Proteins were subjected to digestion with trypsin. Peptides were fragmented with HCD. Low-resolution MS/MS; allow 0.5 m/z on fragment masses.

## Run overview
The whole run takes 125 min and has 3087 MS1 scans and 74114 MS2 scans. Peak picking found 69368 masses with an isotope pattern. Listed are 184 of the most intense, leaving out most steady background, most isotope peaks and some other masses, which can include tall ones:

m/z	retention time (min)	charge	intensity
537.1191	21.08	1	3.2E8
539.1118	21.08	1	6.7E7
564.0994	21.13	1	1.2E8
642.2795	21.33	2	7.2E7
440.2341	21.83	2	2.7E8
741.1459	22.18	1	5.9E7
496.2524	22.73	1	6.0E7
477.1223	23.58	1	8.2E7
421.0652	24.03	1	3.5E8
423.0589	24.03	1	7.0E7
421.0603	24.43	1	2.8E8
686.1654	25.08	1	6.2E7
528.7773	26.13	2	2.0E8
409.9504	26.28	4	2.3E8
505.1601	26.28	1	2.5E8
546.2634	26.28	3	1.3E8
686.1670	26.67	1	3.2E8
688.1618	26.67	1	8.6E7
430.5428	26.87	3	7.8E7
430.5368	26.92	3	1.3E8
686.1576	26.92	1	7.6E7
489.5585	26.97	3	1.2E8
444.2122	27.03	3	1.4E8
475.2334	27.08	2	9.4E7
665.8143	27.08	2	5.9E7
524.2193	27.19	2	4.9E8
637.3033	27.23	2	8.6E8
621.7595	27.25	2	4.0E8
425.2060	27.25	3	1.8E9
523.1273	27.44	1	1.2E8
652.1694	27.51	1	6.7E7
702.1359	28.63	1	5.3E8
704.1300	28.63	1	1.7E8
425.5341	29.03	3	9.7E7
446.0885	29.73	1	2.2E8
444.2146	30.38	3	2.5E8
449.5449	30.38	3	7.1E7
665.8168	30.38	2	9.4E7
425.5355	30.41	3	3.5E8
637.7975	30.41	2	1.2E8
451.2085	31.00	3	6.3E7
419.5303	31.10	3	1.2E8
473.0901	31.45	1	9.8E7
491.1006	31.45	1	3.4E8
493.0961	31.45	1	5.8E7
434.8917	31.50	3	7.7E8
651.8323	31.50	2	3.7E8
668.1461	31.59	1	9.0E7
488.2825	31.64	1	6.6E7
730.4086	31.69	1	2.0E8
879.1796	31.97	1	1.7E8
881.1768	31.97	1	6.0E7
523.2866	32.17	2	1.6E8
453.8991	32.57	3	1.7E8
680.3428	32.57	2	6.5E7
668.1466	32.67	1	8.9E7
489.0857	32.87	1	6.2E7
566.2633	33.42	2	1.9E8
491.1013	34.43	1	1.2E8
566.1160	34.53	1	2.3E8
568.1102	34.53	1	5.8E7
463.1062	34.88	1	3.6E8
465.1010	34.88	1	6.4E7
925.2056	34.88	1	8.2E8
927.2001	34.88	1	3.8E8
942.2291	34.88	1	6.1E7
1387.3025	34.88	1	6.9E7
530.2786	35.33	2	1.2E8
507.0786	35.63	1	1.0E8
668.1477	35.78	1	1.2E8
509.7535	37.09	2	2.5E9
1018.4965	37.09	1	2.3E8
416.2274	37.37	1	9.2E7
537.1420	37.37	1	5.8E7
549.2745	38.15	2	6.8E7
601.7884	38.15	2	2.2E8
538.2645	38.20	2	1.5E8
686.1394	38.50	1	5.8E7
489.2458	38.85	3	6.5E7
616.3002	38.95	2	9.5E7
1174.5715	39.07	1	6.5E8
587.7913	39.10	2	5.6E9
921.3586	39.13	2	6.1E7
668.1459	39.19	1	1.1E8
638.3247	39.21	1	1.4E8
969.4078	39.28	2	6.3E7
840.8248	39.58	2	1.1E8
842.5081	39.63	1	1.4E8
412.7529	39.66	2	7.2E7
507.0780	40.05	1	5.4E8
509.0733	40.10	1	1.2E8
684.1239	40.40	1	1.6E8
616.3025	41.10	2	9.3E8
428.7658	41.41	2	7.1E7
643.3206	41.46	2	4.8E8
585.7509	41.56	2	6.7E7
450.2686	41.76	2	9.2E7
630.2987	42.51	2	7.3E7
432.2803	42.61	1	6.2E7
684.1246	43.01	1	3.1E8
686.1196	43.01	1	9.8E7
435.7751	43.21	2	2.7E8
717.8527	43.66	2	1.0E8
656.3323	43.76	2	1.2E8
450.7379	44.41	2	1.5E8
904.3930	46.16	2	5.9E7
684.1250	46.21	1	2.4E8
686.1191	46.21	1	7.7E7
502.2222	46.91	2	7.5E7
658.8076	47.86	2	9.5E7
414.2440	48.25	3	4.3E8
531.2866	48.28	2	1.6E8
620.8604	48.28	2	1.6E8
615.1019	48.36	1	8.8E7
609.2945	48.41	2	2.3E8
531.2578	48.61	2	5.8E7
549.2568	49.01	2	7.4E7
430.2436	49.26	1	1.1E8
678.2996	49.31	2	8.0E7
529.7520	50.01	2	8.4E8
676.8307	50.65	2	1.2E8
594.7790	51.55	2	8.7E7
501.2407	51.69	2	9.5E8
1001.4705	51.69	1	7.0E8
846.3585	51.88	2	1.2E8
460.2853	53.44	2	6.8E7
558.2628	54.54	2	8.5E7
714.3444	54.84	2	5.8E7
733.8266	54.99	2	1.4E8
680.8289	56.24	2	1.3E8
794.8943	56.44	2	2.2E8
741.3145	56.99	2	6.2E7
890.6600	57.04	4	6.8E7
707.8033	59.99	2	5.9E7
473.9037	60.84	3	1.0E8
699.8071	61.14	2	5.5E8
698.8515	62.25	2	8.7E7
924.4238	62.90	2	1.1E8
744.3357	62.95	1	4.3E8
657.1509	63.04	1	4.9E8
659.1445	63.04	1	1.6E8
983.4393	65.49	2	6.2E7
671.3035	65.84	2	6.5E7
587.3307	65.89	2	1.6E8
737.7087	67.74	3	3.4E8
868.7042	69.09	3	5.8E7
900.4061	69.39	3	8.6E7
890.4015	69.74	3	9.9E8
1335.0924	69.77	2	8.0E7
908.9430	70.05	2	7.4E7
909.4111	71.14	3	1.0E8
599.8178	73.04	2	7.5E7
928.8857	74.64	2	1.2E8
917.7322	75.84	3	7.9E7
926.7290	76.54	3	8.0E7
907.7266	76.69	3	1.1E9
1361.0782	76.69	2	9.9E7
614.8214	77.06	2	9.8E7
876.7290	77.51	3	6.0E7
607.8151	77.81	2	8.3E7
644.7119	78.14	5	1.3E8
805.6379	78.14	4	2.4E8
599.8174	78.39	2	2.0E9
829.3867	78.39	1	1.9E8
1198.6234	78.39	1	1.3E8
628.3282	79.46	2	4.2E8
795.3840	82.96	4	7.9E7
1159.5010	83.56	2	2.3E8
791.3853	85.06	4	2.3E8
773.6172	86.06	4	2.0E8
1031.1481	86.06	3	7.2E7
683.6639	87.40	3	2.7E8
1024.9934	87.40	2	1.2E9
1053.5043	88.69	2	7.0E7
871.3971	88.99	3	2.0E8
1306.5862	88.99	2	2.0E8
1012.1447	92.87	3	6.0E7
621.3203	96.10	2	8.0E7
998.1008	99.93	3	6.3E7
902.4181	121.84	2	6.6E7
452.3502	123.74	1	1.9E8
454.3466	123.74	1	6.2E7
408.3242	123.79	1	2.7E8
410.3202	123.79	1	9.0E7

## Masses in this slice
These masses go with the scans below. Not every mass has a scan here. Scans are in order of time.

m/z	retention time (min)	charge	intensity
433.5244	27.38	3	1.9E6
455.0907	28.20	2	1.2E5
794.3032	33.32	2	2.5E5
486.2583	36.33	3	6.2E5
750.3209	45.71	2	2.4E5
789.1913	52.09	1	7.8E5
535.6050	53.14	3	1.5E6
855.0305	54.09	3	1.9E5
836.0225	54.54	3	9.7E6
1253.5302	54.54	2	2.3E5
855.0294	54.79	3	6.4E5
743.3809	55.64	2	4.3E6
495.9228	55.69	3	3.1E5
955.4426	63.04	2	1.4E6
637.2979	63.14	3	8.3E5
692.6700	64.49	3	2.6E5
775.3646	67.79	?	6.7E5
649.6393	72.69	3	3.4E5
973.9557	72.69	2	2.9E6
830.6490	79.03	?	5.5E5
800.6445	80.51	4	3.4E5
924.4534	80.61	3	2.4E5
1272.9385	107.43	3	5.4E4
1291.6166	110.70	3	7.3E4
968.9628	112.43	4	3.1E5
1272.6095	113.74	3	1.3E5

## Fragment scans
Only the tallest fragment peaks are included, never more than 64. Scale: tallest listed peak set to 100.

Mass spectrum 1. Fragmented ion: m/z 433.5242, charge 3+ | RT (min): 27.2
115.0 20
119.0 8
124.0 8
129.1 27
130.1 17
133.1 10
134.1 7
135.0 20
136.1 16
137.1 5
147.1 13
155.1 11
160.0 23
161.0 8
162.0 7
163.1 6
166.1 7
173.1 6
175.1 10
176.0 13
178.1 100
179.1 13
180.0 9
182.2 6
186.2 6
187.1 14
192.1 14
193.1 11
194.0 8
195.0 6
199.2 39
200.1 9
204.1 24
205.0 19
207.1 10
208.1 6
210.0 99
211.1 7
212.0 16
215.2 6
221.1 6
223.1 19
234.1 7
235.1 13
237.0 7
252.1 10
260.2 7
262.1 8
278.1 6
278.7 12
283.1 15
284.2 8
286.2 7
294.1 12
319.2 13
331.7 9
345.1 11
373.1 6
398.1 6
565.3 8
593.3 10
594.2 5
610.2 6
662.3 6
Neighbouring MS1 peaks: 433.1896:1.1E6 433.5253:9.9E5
Plausible peptides:
1. GEADAMSLDGGYL (less likely, 30%)
2. another sequence or form (more likely than not, 70%)
Fragment annotation: b2 = 187.1, b4 = 373.1, b7 = 662.3, b7^2 = 331.7

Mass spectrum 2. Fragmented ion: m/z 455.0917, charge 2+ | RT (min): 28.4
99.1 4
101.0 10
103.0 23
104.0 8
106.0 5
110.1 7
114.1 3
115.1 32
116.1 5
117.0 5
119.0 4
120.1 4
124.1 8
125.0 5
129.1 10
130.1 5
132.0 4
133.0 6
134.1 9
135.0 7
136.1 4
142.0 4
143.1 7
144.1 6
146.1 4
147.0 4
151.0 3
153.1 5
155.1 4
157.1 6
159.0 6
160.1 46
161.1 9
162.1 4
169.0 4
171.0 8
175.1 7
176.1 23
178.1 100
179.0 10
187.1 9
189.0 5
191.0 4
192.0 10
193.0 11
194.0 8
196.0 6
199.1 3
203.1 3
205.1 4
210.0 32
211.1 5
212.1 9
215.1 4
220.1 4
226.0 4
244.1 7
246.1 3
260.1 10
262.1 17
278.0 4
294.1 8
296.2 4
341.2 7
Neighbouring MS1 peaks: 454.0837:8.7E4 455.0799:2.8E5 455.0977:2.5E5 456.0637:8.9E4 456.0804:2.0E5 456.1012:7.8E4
Plausible peptides: no peptide assigned

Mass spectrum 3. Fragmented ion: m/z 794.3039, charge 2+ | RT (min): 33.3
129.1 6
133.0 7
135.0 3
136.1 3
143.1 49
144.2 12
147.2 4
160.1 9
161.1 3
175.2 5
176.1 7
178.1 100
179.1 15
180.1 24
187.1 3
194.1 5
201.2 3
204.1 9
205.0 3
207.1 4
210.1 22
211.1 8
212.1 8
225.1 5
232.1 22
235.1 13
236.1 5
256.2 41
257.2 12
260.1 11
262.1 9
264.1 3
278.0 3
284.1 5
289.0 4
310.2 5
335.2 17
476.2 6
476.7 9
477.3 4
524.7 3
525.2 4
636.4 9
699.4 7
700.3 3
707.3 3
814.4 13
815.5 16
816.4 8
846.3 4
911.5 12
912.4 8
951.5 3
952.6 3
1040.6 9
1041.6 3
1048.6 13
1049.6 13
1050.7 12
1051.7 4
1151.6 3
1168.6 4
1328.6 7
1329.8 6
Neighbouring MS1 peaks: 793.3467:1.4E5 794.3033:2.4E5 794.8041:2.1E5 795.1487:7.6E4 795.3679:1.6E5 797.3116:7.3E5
Plausible peptides:
1. C[Carbamidomethyl]VC[Carbamidomethyl]QEGFAGEDC[Carbamidomethyl]R (highly likely, 90%)
Fragment annotation: y1 = 175.2, y2 = 335.2, y5 = 636.4, y6 = 707.3, y8 = 911.5, y9 = 1040.6, y10 = 1168.6, y11 = 1328.6, b2 = 260.1, y10-17 = 1151.6, a2 = 232.1, y8 M+1 = 912.4, y9 M+1 = 1041.6, y11 M+1 = 1329.8

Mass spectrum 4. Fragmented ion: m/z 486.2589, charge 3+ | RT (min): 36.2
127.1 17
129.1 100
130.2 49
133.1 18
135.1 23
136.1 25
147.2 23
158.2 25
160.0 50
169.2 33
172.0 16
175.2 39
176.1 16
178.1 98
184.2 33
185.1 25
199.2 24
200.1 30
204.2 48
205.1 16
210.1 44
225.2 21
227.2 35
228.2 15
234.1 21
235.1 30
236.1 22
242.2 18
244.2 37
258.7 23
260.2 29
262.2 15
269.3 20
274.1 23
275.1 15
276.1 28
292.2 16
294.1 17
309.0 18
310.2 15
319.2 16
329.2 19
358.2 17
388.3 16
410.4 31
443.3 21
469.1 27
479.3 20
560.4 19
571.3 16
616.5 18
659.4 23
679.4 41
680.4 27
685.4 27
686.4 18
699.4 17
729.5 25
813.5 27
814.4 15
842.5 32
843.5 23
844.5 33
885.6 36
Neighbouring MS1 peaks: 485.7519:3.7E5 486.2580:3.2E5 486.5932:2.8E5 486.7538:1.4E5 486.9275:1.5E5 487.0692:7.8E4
Plausible peptides: not identified

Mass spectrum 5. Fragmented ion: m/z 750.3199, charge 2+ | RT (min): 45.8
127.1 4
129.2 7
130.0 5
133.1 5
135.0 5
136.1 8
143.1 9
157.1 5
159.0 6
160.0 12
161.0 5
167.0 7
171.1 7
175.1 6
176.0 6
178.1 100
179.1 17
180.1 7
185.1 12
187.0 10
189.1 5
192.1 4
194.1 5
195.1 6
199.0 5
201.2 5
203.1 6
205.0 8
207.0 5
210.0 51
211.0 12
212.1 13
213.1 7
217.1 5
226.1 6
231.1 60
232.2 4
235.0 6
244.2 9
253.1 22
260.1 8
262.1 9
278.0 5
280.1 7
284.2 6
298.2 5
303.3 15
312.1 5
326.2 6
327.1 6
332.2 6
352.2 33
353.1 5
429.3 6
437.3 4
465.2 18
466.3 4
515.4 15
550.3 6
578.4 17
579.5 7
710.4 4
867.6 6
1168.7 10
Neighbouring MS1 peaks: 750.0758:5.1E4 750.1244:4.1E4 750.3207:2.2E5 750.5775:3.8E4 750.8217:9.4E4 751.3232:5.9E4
Plausible peptides:
1. DHVLLC[Carbamidomethyl]EGEDTPD (almost certain, 99%)
Fragment annotation: y2 = 231.1, y3 = 332.2, b2 = 253.1, b3 = 352.2, b4 = 465.2, b5 = 578.4, b7 = 867.6, b10 = 1168.7, b2-18 = 235.0, a4 = 437.3, a5 = 550.3, a6 = 710.4, b3 M+1 = 353.1, b4 M+1 = 466.3, b5 M+1 = 579.5

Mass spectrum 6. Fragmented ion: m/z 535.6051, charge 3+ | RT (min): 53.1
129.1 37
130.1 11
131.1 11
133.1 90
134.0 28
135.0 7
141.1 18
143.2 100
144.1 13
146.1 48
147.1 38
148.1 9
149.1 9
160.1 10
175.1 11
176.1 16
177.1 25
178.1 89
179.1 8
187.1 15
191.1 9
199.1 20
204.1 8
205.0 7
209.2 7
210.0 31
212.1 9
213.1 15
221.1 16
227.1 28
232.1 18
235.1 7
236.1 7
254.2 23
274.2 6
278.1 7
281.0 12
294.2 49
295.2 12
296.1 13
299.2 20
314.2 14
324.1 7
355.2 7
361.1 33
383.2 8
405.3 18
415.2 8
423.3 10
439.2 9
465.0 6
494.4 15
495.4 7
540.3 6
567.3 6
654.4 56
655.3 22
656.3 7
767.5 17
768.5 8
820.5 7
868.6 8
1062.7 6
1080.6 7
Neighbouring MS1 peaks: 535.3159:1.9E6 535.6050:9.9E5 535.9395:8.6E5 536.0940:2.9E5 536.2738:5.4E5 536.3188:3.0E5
Plausible peptides:
1. [Carbamidomethyl]-LKPEPDTLC[Carbamidomethyl]AEFK (more likely than not, 70%)
2. another sequence or form (less likely, 30%)
Fragment annotation: y2 = 294.2, y3 = 423.3, y4 = 494.4, y5 = 654.4, y6 = 767.5, y7 = 868.6, y9 = 1080.6, b2 = 299.2, y1-18 = 129.1, y3-18 = 405.3, b7-18 = 820.5, a1 = 143.2, y4 M+1 = 495.4, y5 M+1 = 655.3, y6 M+1 = 768.5

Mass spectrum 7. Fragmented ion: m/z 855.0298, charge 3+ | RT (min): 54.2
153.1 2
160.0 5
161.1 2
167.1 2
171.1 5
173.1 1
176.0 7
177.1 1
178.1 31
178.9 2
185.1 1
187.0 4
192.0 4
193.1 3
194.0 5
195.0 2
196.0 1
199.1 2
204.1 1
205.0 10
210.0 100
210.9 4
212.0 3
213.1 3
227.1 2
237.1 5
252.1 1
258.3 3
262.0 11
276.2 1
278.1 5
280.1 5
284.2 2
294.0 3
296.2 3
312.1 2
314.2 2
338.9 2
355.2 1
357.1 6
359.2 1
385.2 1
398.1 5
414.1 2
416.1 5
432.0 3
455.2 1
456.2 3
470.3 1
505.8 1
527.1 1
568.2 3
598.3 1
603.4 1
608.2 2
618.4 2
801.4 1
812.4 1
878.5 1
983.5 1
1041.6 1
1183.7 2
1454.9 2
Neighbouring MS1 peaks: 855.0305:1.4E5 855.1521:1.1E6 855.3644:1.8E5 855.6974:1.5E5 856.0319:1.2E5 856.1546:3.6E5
Plausible peptides:
1. TPDAVDGC[Carbamidomethyl]H[Carbamidomethyl]VSC[Carbamidomethyl]SELMENDIEK (less likely, 30%)
2. TPDAVD[Carbamidomethyl]GC[Carbamidomethyl]HVSC[Carbamidomethyl]SELMENDIEK (less likely, 5%)
3. another sequence or form (more likely than not, 65%)
The peaks do not settle the modification site.
Fragment annotation for the first candidate: b2 = 199.1, b3 = 314.2, y2-18 = 258.3, b3-18 = 296.2, a2 = 171.1, a4 = 357.1, a5 = 456.2

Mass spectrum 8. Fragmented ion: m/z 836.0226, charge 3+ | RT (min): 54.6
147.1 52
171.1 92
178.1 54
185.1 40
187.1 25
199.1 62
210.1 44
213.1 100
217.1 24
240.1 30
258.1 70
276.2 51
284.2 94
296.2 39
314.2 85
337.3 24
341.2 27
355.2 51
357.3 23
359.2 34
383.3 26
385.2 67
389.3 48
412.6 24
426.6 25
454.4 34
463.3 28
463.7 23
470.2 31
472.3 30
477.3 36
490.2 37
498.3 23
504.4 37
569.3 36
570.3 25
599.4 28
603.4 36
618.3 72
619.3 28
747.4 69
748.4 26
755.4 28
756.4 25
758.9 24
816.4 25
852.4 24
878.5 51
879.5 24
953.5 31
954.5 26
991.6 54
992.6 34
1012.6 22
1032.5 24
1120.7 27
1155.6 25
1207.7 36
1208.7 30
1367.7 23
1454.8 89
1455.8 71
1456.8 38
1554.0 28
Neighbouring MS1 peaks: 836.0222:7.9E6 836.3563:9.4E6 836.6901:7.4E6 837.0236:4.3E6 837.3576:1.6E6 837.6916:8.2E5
Plausible peptides:
1. TPDAVDGC[Carbamidomethyl]HVSC[Carbamidomethyl]SELMENDIEK (almost certain, 99%)
Fragment annotation: y1 = 147.1, y2 = 276.2, y3 = 389.3, y4 = 504.4, y5 = 618.3, y6 = 747.4, y7 = 878.5, y8 = 991.6, y9 = 1120.7, y10 = 1207.7, y11 = 1367.7, b2 = 199.1, b3 = 314.2, b4 = 385.2, b6 = 599.4, b8 = 816.4, b9 = 953.5, b9^2 = 477.3, b3-18 = 296.2, a2 = 171.1, a4 = 357.3, y5 M+1 = 619.3, y6 M+1 = 748.4, y7 M+1 = 879.5, y8 M+1 = 992.6, y10 M+1 = 1208.7

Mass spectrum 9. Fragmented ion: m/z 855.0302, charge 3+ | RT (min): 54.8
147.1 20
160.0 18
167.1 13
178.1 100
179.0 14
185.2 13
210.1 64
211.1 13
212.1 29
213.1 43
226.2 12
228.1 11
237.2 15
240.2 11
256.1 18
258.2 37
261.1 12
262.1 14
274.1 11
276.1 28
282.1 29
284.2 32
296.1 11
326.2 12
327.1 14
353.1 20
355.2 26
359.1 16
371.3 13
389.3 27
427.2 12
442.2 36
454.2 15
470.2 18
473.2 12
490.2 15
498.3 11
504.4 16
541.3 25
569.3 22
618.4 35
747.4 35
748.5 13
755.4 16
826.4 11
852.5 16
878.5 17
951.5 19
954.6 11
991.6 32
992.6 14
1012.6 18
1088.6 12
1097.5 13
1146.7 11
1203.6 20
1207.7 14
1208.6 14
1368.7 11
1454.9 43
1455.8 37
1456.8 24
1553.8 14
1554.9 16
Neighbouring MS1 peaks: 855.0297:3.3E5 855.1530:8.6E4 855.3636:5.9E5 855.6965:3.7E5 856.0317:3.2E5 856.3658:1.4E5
Against scan 8, the neutral mass is about 57.02 Da heavier. Shared peaks include that scan's y2, y3, y4, y5, y6, y7, y8 and y10. Shifted by that mass: scan 8's b2 to 256.1, b3 to 371.3, b4 to 442.2.
Plausible peptides:
1. [Carbamidomethyl]-TPDAVDGC[Carbamidomethyl]HVSC[Carbamidomethyl]SELMENDIEK (more likely than not, 70%)
2. another sequence or form (less likely, 30%)
Fragment annotation: y1 = 147.1, y2 = 276.1, y3 = 389.3, y4 = 504.4, y5 = 618.4, y6 = 747.4, y7 = 878.5, y8 = 991.6, y10 = 1207.7, y12 = 1454.9, y13 = 1553.8, y16^2 = 954.6, b2 = 256.1, b3 = 371.3, b4 = 442.2, b5 = 541.3, y2-18 = 258.2, b3-18 = 353.1, a2 = 228.1, y6 M+1 = 748.5, y8 M+1 = 992.6, y12 M+1 = 1455.8

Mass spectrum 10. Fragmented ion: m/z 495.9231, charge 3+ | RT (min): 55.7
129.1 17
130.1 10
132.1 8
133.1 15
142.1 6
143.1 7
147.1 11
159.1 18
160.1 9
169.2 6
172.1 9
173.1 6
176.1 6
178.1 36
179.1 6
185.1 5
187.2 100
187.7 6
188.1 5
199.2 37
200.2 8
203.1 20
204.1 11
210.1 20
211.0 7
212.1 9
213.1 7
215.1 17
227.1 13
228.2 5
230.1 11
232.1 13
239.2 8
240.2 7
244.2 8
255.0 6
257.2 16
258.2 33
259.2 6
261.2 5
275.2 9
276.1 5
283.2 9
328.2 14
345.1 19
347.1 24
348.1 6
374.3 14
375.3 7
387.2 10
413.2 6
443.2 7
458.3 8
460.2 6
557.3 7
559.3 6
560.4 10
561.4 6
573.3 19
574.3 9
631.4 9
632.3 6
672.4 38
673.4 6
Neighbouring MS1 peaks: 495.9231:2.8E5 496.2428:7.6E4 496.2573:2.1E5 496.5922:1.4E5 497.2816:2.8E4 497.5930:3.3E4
Plausible peptides:
1. LIC[Carbamidomethyl]ADPGQAWVQK (almost certain, 99%)
Fragment annotation: y1 = 147.1, y2 = 275.2, y3 = 374.3, y3^2 = 187.7, y4 = 560.4, y5 = 631.4, b2 = 227.1, b3 = 387.2, b4 = 458.3, b5 = 573.3, y1-18 = 129.1, y2-18 = 257.2, y2-17 = 258.2, a2 = 199.2, immonium W = 159.1, b5 M+1 = 574.3

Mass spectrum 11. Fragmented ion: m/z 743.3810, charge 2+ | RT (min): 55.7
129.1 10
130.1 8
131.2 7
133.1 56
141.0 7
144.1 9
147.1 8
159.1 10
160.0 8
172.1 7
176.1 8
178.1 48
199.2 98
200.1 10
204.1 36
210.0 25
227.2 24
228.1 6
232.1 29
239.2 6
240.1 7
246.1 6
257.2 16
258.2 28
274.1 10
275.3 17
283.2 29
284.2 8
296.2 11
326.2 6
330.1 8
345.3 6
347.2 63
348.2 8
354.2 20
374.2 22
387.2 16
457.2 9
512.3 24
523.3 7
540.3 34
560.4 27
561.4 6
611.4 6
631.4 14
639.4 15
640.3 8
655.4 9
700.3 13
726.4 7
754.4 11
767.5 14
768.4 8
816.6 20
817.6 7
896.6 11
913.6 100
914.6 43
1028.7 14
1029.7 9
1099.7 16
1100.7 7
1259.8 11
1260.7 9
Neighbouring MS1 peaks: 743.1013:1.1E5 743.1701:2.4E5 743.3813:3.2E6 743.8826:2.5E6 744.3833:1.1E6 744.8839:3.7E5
The same neutral mass as scan 10, in a different charge state and at about the same time. The peaks in common include that scan's b2, b3, y1, y2, y3, y4 and y5.
Plausible peptides:
1. LIC[Carbamidomethyl]ADPGQAWVQK (almost certain, 99%)
Fragment annotation: y1 = 147.1, y2 = 275.3, y3 = 374.2, y4 = 560.4, y5 = 631.4, y7 = 816.6, y8 = 913.6, y9 = 1028.7, y10 = 1099.7, y11 = 1259.8, b2 = 227.2, b3 = 387.2, y1-18 = 129.1, y2-18 = 257.2, y2-17 = 258.2, y8-17 = 896.6, a2 = 199.2, immonium W = 159.1, y4 M+1 = 561.4, y7 M+1 = 817.6, y8 M+1 = 914.6, y9 M+1 = 1029.7, y10 M+1 = 1100.7, y11 M+1 = 1260.7

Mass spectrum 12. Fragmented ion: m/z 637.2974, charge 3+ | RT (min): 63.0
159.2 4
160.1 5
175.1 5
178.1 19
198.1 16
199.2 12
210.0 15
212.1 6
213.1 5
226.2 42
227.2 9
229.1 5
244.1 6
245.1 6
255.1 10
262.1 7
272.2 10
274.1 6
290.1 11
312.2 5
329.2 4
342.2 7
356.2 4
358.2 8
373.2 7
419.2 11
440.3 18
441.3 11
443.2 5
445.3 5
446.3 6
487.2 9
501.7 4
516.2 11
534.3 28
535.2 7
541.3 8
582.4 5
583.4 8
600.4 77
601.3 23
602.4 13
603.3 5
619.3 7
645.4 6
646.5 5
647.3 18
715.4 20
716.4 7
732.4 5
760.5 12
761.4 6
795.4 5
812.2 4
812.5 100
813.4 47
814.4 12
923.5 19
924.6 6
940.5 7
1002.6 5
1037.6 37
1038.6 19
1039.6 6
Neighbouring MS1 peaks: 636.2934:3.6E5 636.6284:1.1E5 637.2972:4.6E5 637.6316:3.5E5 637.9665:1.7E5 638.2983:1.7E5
Plausible peptides:
1. C[Carbamidomethyl]EEDLLLPQPDC[Carbamidomethyl]PAPR (almost certain, 99%)
Fragment annotation: y2 = 272.2, y4 = 440.3, y5 = 600.4, y6 = 715.4, y6^2 = 358.2, y7 = 812.5, y8 = 940.5, y9 = 1037.6, b2 = 290.1, b3 = 419.2, b4 = 534.3, b5 = 647.3, b6 = 760.5, y5-18 = 582.4, y5-17 = 583.4, y7-17 = 795.4, b4-18 = 516.2, a2 = 262.1, a5 = 619.3, a6 = 732.4, b4 M+1 = 535.2, y5 M+1 = 601.3, y6 M+1 = 716.4, b6 M+1 = 761.4, y7 M+1 = 813.4, y9 M+1 = 1038.6

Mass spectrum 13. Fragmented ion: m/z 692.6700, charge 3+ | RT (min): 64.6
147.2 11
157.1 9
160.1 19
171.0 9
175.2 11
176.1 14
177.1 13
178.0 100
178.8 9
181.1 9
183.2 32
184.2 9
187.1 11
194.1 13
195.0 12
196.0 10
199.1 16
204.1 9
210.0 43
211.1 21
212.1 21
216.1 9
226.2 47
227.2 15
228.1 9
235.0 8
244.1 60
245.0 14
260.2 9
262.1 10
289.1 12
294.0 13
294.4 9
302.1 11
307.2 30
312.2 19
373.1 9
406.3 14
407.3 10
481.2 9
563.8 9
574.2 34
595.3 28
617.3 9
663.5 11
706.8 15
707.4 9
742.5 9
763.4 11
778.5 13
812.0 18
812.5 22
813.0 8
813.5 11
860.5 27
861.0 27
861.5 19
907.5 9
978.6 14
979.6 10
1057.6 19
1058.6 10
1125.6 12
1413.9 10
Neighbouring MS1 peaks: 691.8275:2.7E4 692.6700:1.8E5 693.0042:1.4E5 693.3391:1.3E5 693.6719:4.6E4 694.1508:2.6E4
Plausible peptides:
1. ENLPPLTADFAEDKEVC[Carbamidomethyl]K (almost certain, 99%)
Fragment annotation: y1 = 147.2, y2 = 307.2, y3 = 406.3, y5 = 663.5, y6 = 778.5, y7 = 907.5, y8 = 978.6, y9 = 1125.6, y9^2 = 563.8, y12^2 = 706.8, y13^2 = 763.4, y14^2 = 812.0, y15^2 = 860.5, y15^3 = 574.2, b2 = 244.1, y2-18 = 289.1, b2-18 = 226.2, a2 = 216.1, y8 M+1 = 979.6

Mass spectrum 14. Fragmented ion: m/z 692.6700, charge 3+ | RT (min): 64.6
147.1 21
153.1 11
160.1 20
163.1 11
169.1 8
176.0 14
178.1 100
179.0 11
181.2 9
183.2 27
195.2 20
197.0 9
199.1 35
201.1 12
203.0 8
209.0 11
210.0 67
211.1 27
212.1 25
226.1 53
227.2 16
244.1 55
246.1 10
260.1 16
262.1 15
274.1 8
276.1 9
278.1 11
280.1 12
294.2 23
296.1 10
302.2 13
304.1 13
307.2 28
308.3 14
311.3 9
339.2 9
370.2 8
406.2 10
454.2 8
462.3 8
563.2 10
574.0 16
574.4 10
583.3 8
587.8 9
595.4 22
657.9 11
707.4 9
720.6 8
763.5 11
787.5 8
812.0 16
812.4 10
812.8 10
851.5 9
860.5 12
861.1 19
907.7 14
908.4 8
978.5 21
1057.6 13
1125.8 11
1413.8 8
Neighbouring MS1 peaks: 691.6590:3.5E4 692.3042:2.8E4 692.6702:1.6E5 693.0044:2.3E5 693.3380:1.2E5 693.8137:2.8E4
The same precursor as scan 13 and at about the same time. Recurring here: that scan's b2, y1, y2, y3, y8, y13^2, y14^2 and y15^2.
Plausible peptides:
1. ENLPPLTADFAEDKEVC[Carbamidomethyl]K (almost certain, 99%)
Fragment annotation: y1 = 147.1, y2 = 307.2, y3 = 406.2, y8 = 978.5, y9^2 = 563.2, y13^2 = 763.5, y14^2 = 812.0, y15^2 = 860.5, b2 = 244.1, b4 = 454.2, b13 = 1413.8, b2-18 = 226.1, b3-18 = 339.2

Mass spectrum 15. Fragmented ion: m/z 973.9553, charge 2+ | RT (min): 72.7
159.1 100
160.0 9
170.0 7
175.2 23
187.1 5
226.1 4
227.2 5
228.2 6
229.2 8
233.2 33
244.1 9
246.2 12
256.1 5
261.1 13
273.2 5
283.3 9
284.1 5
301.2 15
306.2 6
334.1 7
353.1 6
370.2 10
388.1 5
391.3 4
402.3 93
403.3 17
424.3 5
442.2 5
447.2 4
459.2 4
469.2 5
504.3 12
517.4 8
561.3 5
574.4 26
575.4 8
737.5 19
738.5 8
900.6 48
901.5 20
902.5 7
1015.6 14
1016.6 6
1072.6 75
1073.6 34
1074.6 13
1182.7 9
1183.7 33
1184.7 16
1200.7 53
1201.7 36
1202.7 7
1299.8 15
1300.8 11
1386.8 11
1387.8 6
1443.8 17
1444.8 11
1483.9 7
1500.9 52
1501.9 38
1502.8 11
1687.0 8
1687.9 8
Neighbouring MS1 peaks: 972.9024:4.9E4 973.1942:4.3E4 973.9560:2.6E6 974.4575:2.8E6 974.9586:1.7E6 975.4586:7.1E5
Plausible peptides:
1. LFWGGSVQGDYYGDGVAR (almost certain, 99%)
Fragment annotation: y1 = 175.2, y2 = 246.2, y4 = 402.3, y5 = 517.4, y6 = 574.4, y7 = 737.5, y8 = 900.6, y9 = 1015.6, y10 = 1072.6, y11 = 1200.7, y12 = 1299.8, y13 = 1386.8, y14 = 1443.8, y15 = 1500.9, y16 = 1687.0, b2 = 261.1, b3 = 447.2, b4 = 504.3, b5 = 561.3, y2-18 = 228.2, y2-17 = 229.2, y11-17 = 1183.7, y15-17 = 1483.9, a2 = 233.2, y11-18 or a11 = 1182.7, immonium W = 159.1, y4 M+1 = 403.3, y6 M+1 = 575.4, y7 M+1 = 738.5, y8 M+1 = 901.5, y9 M+1 = 1016.6, y10 M+1 = 1073.6, y11-17 M+1 = 1184.7, y11 M+1 = 1201.7, y12 M+1 = 1300.8, y13 M+1 = 1387.8, y14 M+1 = 1444.8, y15 M+1 = 1501.9, y16 M+1 = 1687.9

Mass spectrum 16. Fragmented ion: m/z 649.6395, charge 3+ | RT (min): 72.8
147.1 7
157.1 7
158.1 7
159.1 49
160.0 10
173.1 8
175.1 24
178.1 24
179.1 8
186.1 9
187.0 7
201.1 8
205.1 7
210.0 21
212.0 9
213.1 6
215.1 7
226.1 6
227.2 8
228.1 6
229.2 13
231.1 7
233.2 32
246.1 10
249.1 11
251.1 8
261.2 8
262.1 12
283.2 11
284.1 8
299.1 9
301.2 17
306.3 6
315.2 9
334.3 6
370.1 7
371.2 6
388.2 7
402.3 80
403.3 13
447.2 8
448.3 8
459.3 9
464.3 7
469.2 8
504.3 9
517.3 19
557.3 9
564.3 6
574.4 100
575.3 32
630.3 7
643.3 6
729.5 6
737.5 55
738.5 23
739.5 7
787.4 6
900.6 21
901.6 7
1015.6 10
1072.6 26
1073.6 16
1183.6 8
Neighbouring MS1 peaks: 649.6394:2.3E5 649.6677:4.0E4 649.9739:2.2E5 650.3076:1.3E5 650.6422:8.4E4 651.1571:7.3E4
Same neutral mass as scan 15, at another charge and at about the same time. Recurring here: that scan's y2, y4, y5, y6, y7, y8, y9 and y10.
Plausible peptides:
1. LFWGGSVQGDYYGDGVAR (almost certain, 99%)
Fragment annotation: y1 = 175.1, y2 = 246.1, y3^2 = 173.1, y4 = 402.3, y5 = 517.3, y6 = 574.4, y7 = 737.5, y8 = 900.6, y9 = 1015.6, y10 = 1072.6, b2 = 261.2, b3 = 447.2, b4 = 504.3, y1-18 = 157.1, y2-17 = 229.2, y6-17 = 557.3, y11-17 = 1183.6, b6-18 = 630.3, b7-18 = 729.5, a2 = 233.2, immonium W = 159.1, y4 M+1 = 403.3, y6 M+1 = 575.3, y7 M+1 = 738.5, y8 M+1 = 901.6, y10 M+1 = 1073.6

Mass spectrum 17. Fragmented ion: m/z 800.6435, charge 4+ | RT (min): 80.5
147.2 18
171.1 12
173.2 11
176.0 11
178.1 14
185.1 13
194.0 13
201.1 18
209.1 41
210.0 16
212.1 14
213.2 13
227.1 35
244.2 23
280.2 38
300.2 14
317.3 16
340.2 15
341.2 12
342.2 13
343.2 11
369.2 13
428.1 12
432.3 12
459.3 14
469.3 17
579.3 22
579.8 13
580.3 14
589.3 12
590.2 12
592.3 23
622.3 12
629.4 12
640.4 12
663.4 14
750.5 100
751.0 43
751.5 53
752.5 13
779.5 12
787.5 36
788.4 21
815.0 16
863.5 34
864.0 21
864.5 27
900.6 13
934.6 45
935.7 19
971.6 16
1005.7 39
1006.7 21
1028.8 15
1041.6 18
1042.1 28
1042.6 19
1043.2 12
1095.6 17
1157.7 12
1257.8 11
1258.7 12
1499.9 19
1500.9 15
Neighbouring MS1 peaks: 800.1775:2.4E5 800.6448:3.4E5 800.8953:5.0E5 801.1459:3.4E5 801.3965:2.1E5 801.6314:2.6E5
Plausible peptides:
1. AHAPAC[Carbamidomethyl]HLLGEVQDPELEGGLAAISAC[Carbamidomethyl]DGLK (almost certain, 99%)
Fragment annotation: y1 = 147.2, y3 = 317.3, y4 = 432.3, y5 = 592.3, y6 = 663.4, y7 = 750.5, y8 = 863.5, y9 = 934.6, y10 = 1005.7, b2 = 209.1, b3 = 280.2, b9 = 971.6, b11^2 = 579.3, b20^2 = 1041.6, b11 or y12-18 = 1157.7, y9 M+1 = 935.7, y10 M+1 = 1006.7

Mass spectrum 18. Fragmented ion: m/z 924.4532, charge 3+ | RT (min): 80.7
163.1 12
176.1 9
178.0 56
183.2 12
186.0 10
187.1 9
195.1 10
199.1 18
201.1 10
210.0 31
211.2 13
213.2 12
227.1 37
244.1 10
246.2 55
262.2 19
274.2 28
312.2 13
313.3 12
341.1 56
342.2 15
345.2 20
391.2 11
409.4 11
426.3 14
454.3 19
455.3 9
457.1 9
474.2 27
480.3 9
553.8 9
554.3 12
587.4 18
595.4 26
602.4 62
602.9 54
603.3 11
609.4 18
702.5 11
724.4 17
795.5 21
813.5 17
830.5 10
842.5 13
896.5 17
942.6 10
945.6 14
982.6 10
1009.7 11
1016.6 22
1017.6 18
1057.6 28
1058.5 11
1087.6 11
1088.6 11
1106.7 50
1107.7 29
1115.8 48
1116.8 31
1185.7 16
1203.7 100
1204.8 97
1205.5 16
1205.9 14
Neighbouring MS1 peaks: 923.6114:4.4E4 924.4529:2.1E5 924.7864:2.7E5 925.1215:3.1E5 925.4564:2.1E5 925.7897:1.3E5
Plausible peptides:
1. C[Carbamidomethyl]IAEIDKDAVPENLPPLTADFAEDK (almost certain, 99%)
Fragment annotation: y2 = 262.2, y3 = 391.2, y5 = 609.4, y6 = 724.4, y7 = 795.5, y8 = 896.5, y9 = 1009.7, y10 = 1106.7, y11 = 1203.7, y11^2 = 602.4, b2 = 274.2, b3 = 345.2, b4 = 474.2, b5 = 587.4, b6 = 702.5, b7 = 830.5, b8 = 945.6, b9 = 1016.6, b10 = 1115.8, y2-18 = 244.1, y11-18 = 1185.7, b7-17 = 813.5, a2 = 246.2, a10 = 1087.6, b9 M+1 = 1017.6, y10 M+1 = 1107.7, b10 M+1 = 1116.8

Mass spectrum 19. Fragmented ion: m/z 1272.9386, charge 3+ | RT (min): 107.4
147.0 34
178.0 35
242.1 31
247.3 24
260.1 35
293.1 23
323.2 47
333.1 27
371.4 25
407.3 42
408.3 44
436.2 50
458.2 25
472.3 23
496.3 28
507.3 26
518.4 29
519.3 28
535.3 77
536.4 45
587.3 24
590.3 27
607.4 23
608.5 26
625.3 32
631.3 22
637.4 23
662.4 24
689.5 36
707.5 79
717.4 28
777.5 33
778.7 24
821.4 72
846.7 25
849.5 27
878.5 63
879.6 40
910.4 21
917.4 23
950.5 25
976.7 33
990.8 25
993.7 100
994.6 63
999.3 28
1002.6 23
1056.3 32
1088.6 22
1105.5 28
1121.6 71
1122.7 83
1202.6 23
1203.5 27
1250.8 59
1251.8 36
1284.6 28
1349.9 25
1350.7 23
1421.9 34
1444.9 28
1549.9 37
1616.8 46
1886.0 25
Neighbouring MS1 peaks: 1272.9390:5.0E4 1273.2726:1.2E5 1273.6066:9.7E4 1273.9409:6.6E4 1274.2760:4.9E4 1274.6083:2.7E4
Plausible peptides:
1. ATPPQIVNGDQYC[Carbamidomethyl]GDYELFVEAVEQN[Deamidated]TLQEFLK (more likely than not, 70%)
2. ATPPQIVNGDQYC[Carbamidomethyl]GDYELFVEAVEQNTLQ[Deamidated]EFLK (less likely, 25%)
The peaks do not settle the modification site.
Fragment annotation for the first candidate: y1 = 147.0, y2 = 260.1, y3 = 407.3, y4 = 536.4, y5^2 = 333.1, y6 = 777.5, y10 = 1250.8, y11 = 1349.9, y13 = 1549.9, b6 = 608.5, b7 = 707.5, b8 = 821.4, b12 = 1284.6, b13 = 1444.9, b15 = 1616.8, y4-18 = 518.4, b6-18 = 590.3, b7-18 = 689.5, b18-18^2 = 1002.6, a3 = 242.1, y7 or b9 = 878.5, y8 or b10 = 993.7, y9 or b11 = 1121.6, y10 M+1 = 1251.8, y11 M+1 = 1350.7

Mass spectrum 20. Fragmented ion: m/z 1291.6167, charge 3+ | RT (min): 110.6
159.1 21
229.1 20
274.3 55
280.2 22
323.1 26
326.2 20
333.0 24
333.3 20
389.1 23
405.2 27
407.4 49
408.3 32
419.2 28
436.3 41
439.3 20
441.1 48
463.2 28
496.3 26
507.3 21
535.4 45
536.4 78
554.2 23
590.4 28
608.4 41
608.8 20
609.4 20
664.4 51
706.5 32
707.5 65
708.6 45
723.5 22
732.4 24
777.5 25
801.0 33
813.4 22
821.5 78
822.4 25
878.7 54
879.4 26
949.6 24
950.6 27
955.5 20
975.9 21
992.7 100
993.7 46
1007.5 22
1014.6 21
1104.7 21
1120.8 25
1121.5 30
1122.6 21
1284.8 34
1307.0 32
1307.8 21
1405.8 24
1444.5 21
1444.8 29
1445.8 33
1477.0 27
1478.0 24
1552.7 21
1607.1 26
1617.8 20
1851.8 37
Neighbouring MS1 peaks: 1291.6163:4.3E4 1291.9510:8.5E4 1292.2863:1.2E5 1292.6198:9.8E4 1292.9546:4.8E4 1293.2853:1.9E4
Plausible peptides:
1. ATPPQIVNGDQYC[Carbamidomethyl]GDYELFVEAVE[Carbamidomethyl]QNTLQEFLK (more likely than not, 70%)
2. another sequence or form (less likely, 30%)
Fragment annotation: y3 = 407.4, y4 = 536.4, y5 = 664.4, y5^2 = 333.0, y6 = 777.5, y7 = 878.7, y8 = 992.7, y9 = 1120.8, y10 = 1307.0, y11 = 1405.8, y12 = 1477.0, b6 = 608.4, b7 = 707.5, b8 = 821.5, b11 = 1121.5, b12 = 1284.8, b13 = 1444.8, b6-18 = 590.4, b11-17 = 1104.7, b8 M+1 = 822.4, b11 M+1 = 1122.6, y10 M+1 = 1307.8, b13 M+1 = 1445.8, y12 M+1 = 1478.0

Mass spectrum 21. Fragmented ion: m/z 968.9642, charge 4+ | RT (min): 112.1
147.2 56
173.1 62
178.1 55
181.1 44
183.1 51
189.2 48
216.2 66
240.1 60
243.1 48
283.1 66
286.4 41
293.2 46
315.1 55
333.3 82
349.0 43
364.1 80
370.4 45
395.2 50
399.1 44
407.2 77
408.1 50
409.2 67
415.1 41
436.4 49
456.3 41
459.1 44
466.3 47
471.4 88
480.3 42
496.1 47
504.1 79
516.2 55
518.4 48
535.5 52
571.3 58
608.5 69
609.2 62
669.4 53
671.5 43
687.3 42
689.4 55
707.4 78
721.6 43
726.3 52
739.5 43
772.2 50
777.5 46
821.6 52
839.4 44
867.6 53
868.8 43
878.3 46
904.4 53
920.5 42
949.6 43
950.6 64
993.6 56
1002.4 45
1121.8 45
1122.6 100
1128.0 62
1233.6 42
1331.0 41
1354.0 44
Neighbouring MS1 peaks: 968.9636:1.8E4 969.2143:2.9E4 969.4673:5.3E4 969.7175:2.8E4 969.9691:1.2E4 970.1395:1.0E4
Plausible peptides:
1. ATPPQIVNGDQYC[Carbamidomethyl]GDYELFVEAVE[Carbamidomethyl]QNTLQEFLK (less likely, 10%)
2. ATPPQIVNGDQYC[Carbamidomethyl]GDYELFVE[Carbamidomethyl]AVEQNTLQEFLK (less likely, 10%)
3. ATPPQIVNGDQYC[Carbamidomethyl]GDYE[Carbamidomethyl]LFVEAVEQNTLQEFLK (less likely, 10%)
4. ATPPQIVNGDQYC[Carbamidomethyl]GD[Carbamidomethyl]YELFVEAVEQNTLQEFLK (less likely, 5%)
5. another sequence or form (more likely than not, 65%)
The peaks do not settle the modification site.
Fragment annotation for the first candidate: y1 = 147.2, y3 = 407.2, y6 = 777.5, b2 = 173.1, b6 = 608.5, b7 = 707.4, b8 = 821.6, b10 = 993.6

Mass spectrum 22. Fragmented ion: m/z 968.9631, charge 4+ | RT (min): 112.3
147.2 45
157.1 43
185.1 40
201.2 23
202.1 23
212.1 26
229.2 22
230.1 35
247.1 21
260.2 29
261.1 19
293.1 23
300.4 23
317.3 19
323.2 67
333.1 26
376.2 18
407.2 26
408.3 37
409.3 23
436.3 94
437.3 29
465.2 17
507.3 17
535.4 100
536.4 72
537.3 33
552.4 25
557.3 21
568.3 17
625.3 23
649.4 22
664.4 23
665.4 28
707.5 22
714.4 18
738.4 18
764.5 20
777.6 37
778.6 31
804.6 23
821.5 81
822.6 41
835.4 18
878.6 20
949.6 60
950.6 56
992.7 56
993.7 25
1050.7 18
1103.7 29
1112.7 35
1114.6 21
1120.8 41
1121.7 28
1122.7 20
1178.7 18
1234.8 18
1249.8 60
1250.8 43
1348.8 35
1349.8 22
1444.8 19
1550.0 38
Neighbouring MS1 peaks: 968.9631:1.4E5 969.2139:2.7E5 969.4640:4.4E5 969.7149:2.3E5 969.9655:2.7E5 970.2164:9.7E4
Plausible peptides:
1. [Carbamidomethyl]-ATPPQIVNGDQYC[Carbamidomethyl]GDYELFVEAVEQNTLQEFLK (about even, 50%)
2. another sequence or form (about even, 50%)
Fragment annotation: y1 = 147.2, y2 = 260.2, y3 = 407.2, y4 = 536.4, y5 = 664.4, y6 = 777.6, y8 = 992.7, y9 = 1120.8, y10 = 1249.8, y11 = 1348.8, b2 = 230.1, b5 = 552.4, b6 = 665.4, b7 = 764.5, b10 = 1050.7, b11 = 1178.7, y9-17 = 1103.7, b2-18 = 212.1, b5-17 = 535.4, y7 or b8 = 878.6, y4 M+1 = 537.3, y8 M+1 = 993.7, y9 M+1 = 1121.7, y10 M+1 = 1250.8, y11 M+1 = 1349.8

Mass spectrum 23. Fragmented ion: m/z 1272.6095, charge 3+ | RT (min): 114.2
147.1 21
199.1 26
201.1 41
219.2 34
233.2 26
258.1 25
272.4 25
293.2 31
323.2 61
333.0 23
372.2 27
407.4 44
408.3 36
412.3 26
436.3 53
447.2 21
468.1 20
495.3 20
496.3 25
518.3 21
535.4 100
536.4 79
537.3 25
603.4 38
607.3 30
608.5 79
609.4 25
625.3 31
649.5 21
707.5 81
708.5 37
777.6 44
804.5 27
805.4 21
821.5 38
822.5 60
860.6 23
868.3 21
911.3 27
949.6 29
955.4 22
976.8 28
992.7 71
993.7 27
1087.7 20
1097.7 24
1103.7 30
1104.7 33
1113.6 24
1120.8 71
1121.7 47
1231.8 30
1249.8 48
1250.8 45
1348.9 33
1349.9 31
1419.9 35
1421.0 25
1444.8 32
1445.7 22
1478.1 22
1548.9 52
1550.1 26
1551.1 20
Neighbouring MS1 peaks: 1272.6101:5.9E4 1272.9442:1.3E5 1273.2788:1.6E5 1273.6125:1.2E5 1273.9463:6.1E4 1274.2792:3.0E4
Plausible peptides:
1. ATPPQIVNGDQYC[Carbamidomethyl]GDYELFVEAVEQNTLQEFLK (almost certain, 99%)
Fragment annotation: y1 = 147.1, y3 = 407.4, y4 = 536.4, y5^2 = 333.0, y6 = 777.6, y8 = 992.7, y9 = 1120.8, y10 = 1249.8, y12 = 1419.9, y13 = 1548.9, b5 = 495.3, b6 = 608.5, b7 = 707.5, b8 = 821.5, b13 = 1444.8, y10-18 = 1231.8, b8-17 = 804.5, b11-17 = 1104.7, y7-18 or b9-18 = 860.6, b11-18 or y9-17 = 1103.7, b24^2 or y11 = 1348.9, y4 M+1 = 537.3, b6 M+1 = 609.4, b7 M+1 = 708.5, y10 M+1 = 1250.8, y12 M+1 = 1421.0, b13 M+1 = 1445.7, y13 M+1 = 1550.1

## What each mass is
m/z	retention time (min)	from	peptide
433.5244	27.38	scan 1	GEADAMSLDGGYL (only a guess)
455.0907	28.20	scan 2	unlabelled
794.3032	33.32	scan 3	C[Carbamidomethyl]VC[Carbamidomethyl]QEGFAGEDC[Carbamidomethyl]R
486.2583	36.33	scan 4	unlabelled
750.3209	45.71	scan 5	DHVLLC[Carbamidomethyl]EGEDTPD
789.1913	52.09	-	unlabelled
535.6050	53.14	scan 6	[Carbamidomethyl]-LKPEPDTLC[Carbamidomethyl]AEFK (uncertain)
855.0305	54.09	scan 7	TPDAVDGC[Carbamidomethyl]H[Carbamidomethyl]VSC[Carbamidomethyl]SELMENDIEK (only a guess)
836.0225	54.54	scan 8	TPDAVDGC[Carbamidomethyl]HVSC[Carbamidomethyl]SELMENDIEK
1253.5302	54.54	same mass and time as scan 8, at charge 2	TPDAVDGC[Carbamidomethyl]HVSC[Carbamidomethyl]SELMENDIEK
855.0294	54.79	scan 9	[Carbamidomethyl]-TPDAVDGC[Carbamidomethyl]HVSC[Carbamidomethyl]SELMENDIEK (uncertain)
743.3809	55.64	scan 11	LIC[Carbamidomethyl]ADPGQAWVQK
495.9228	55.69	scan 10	LIC[Carbamidomethyl]ADPGQAWVQK
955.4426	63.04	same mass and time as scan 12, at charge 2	C[Carbamidomethyl]EEDLLLPQPDC[Carbamidomethyl]PAPR
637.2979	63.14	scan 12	C[Carbamidomethyl]EEDLLLPQPDC[Carbamidomethyl]PAPR
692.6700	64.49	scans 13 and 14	ENLPPLTADFAEDKEVC[Carbamidomethyl]K
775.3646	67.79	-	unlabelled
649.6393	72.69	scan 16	LFWGGSVQGDYYGDGVAR
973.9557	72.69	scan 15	LFWGGSVQGDYYGDGVAR
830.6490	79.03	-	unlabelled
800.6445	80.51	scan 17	AHAPAC[Carbamidomethyl]HLLGEVQDPELEGGLAAISAC[Carbamidomethyl]DGLK
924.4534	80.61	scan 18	C[Carbamidomethyl]IAEIDKDAVPENLPPLTADFAEDK
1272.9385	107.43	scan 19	ATPPQIVNGDQYC[Carbamidomethyl]GDYELFVEAVEQN[Deamidated]TLQEFLK (site uncertain)
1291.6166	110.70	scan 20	ATPPQIVNGDQYC[Carbamidomethyl]GDYELFVEAVE[Carbamidomethyl]QNTLQEFLK (uncertain)
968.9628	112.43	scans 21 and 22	[Carbamidomethyl]-ATPPQIVNGDQYC[Carbamidomethyl]GDYELFVEAVEQNTLQEFLK (uncertain)
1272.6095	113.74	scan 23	ATPPQIVNGDQYC[Carbamidomethyl]GDYELFVEAVEQNTLQEFLK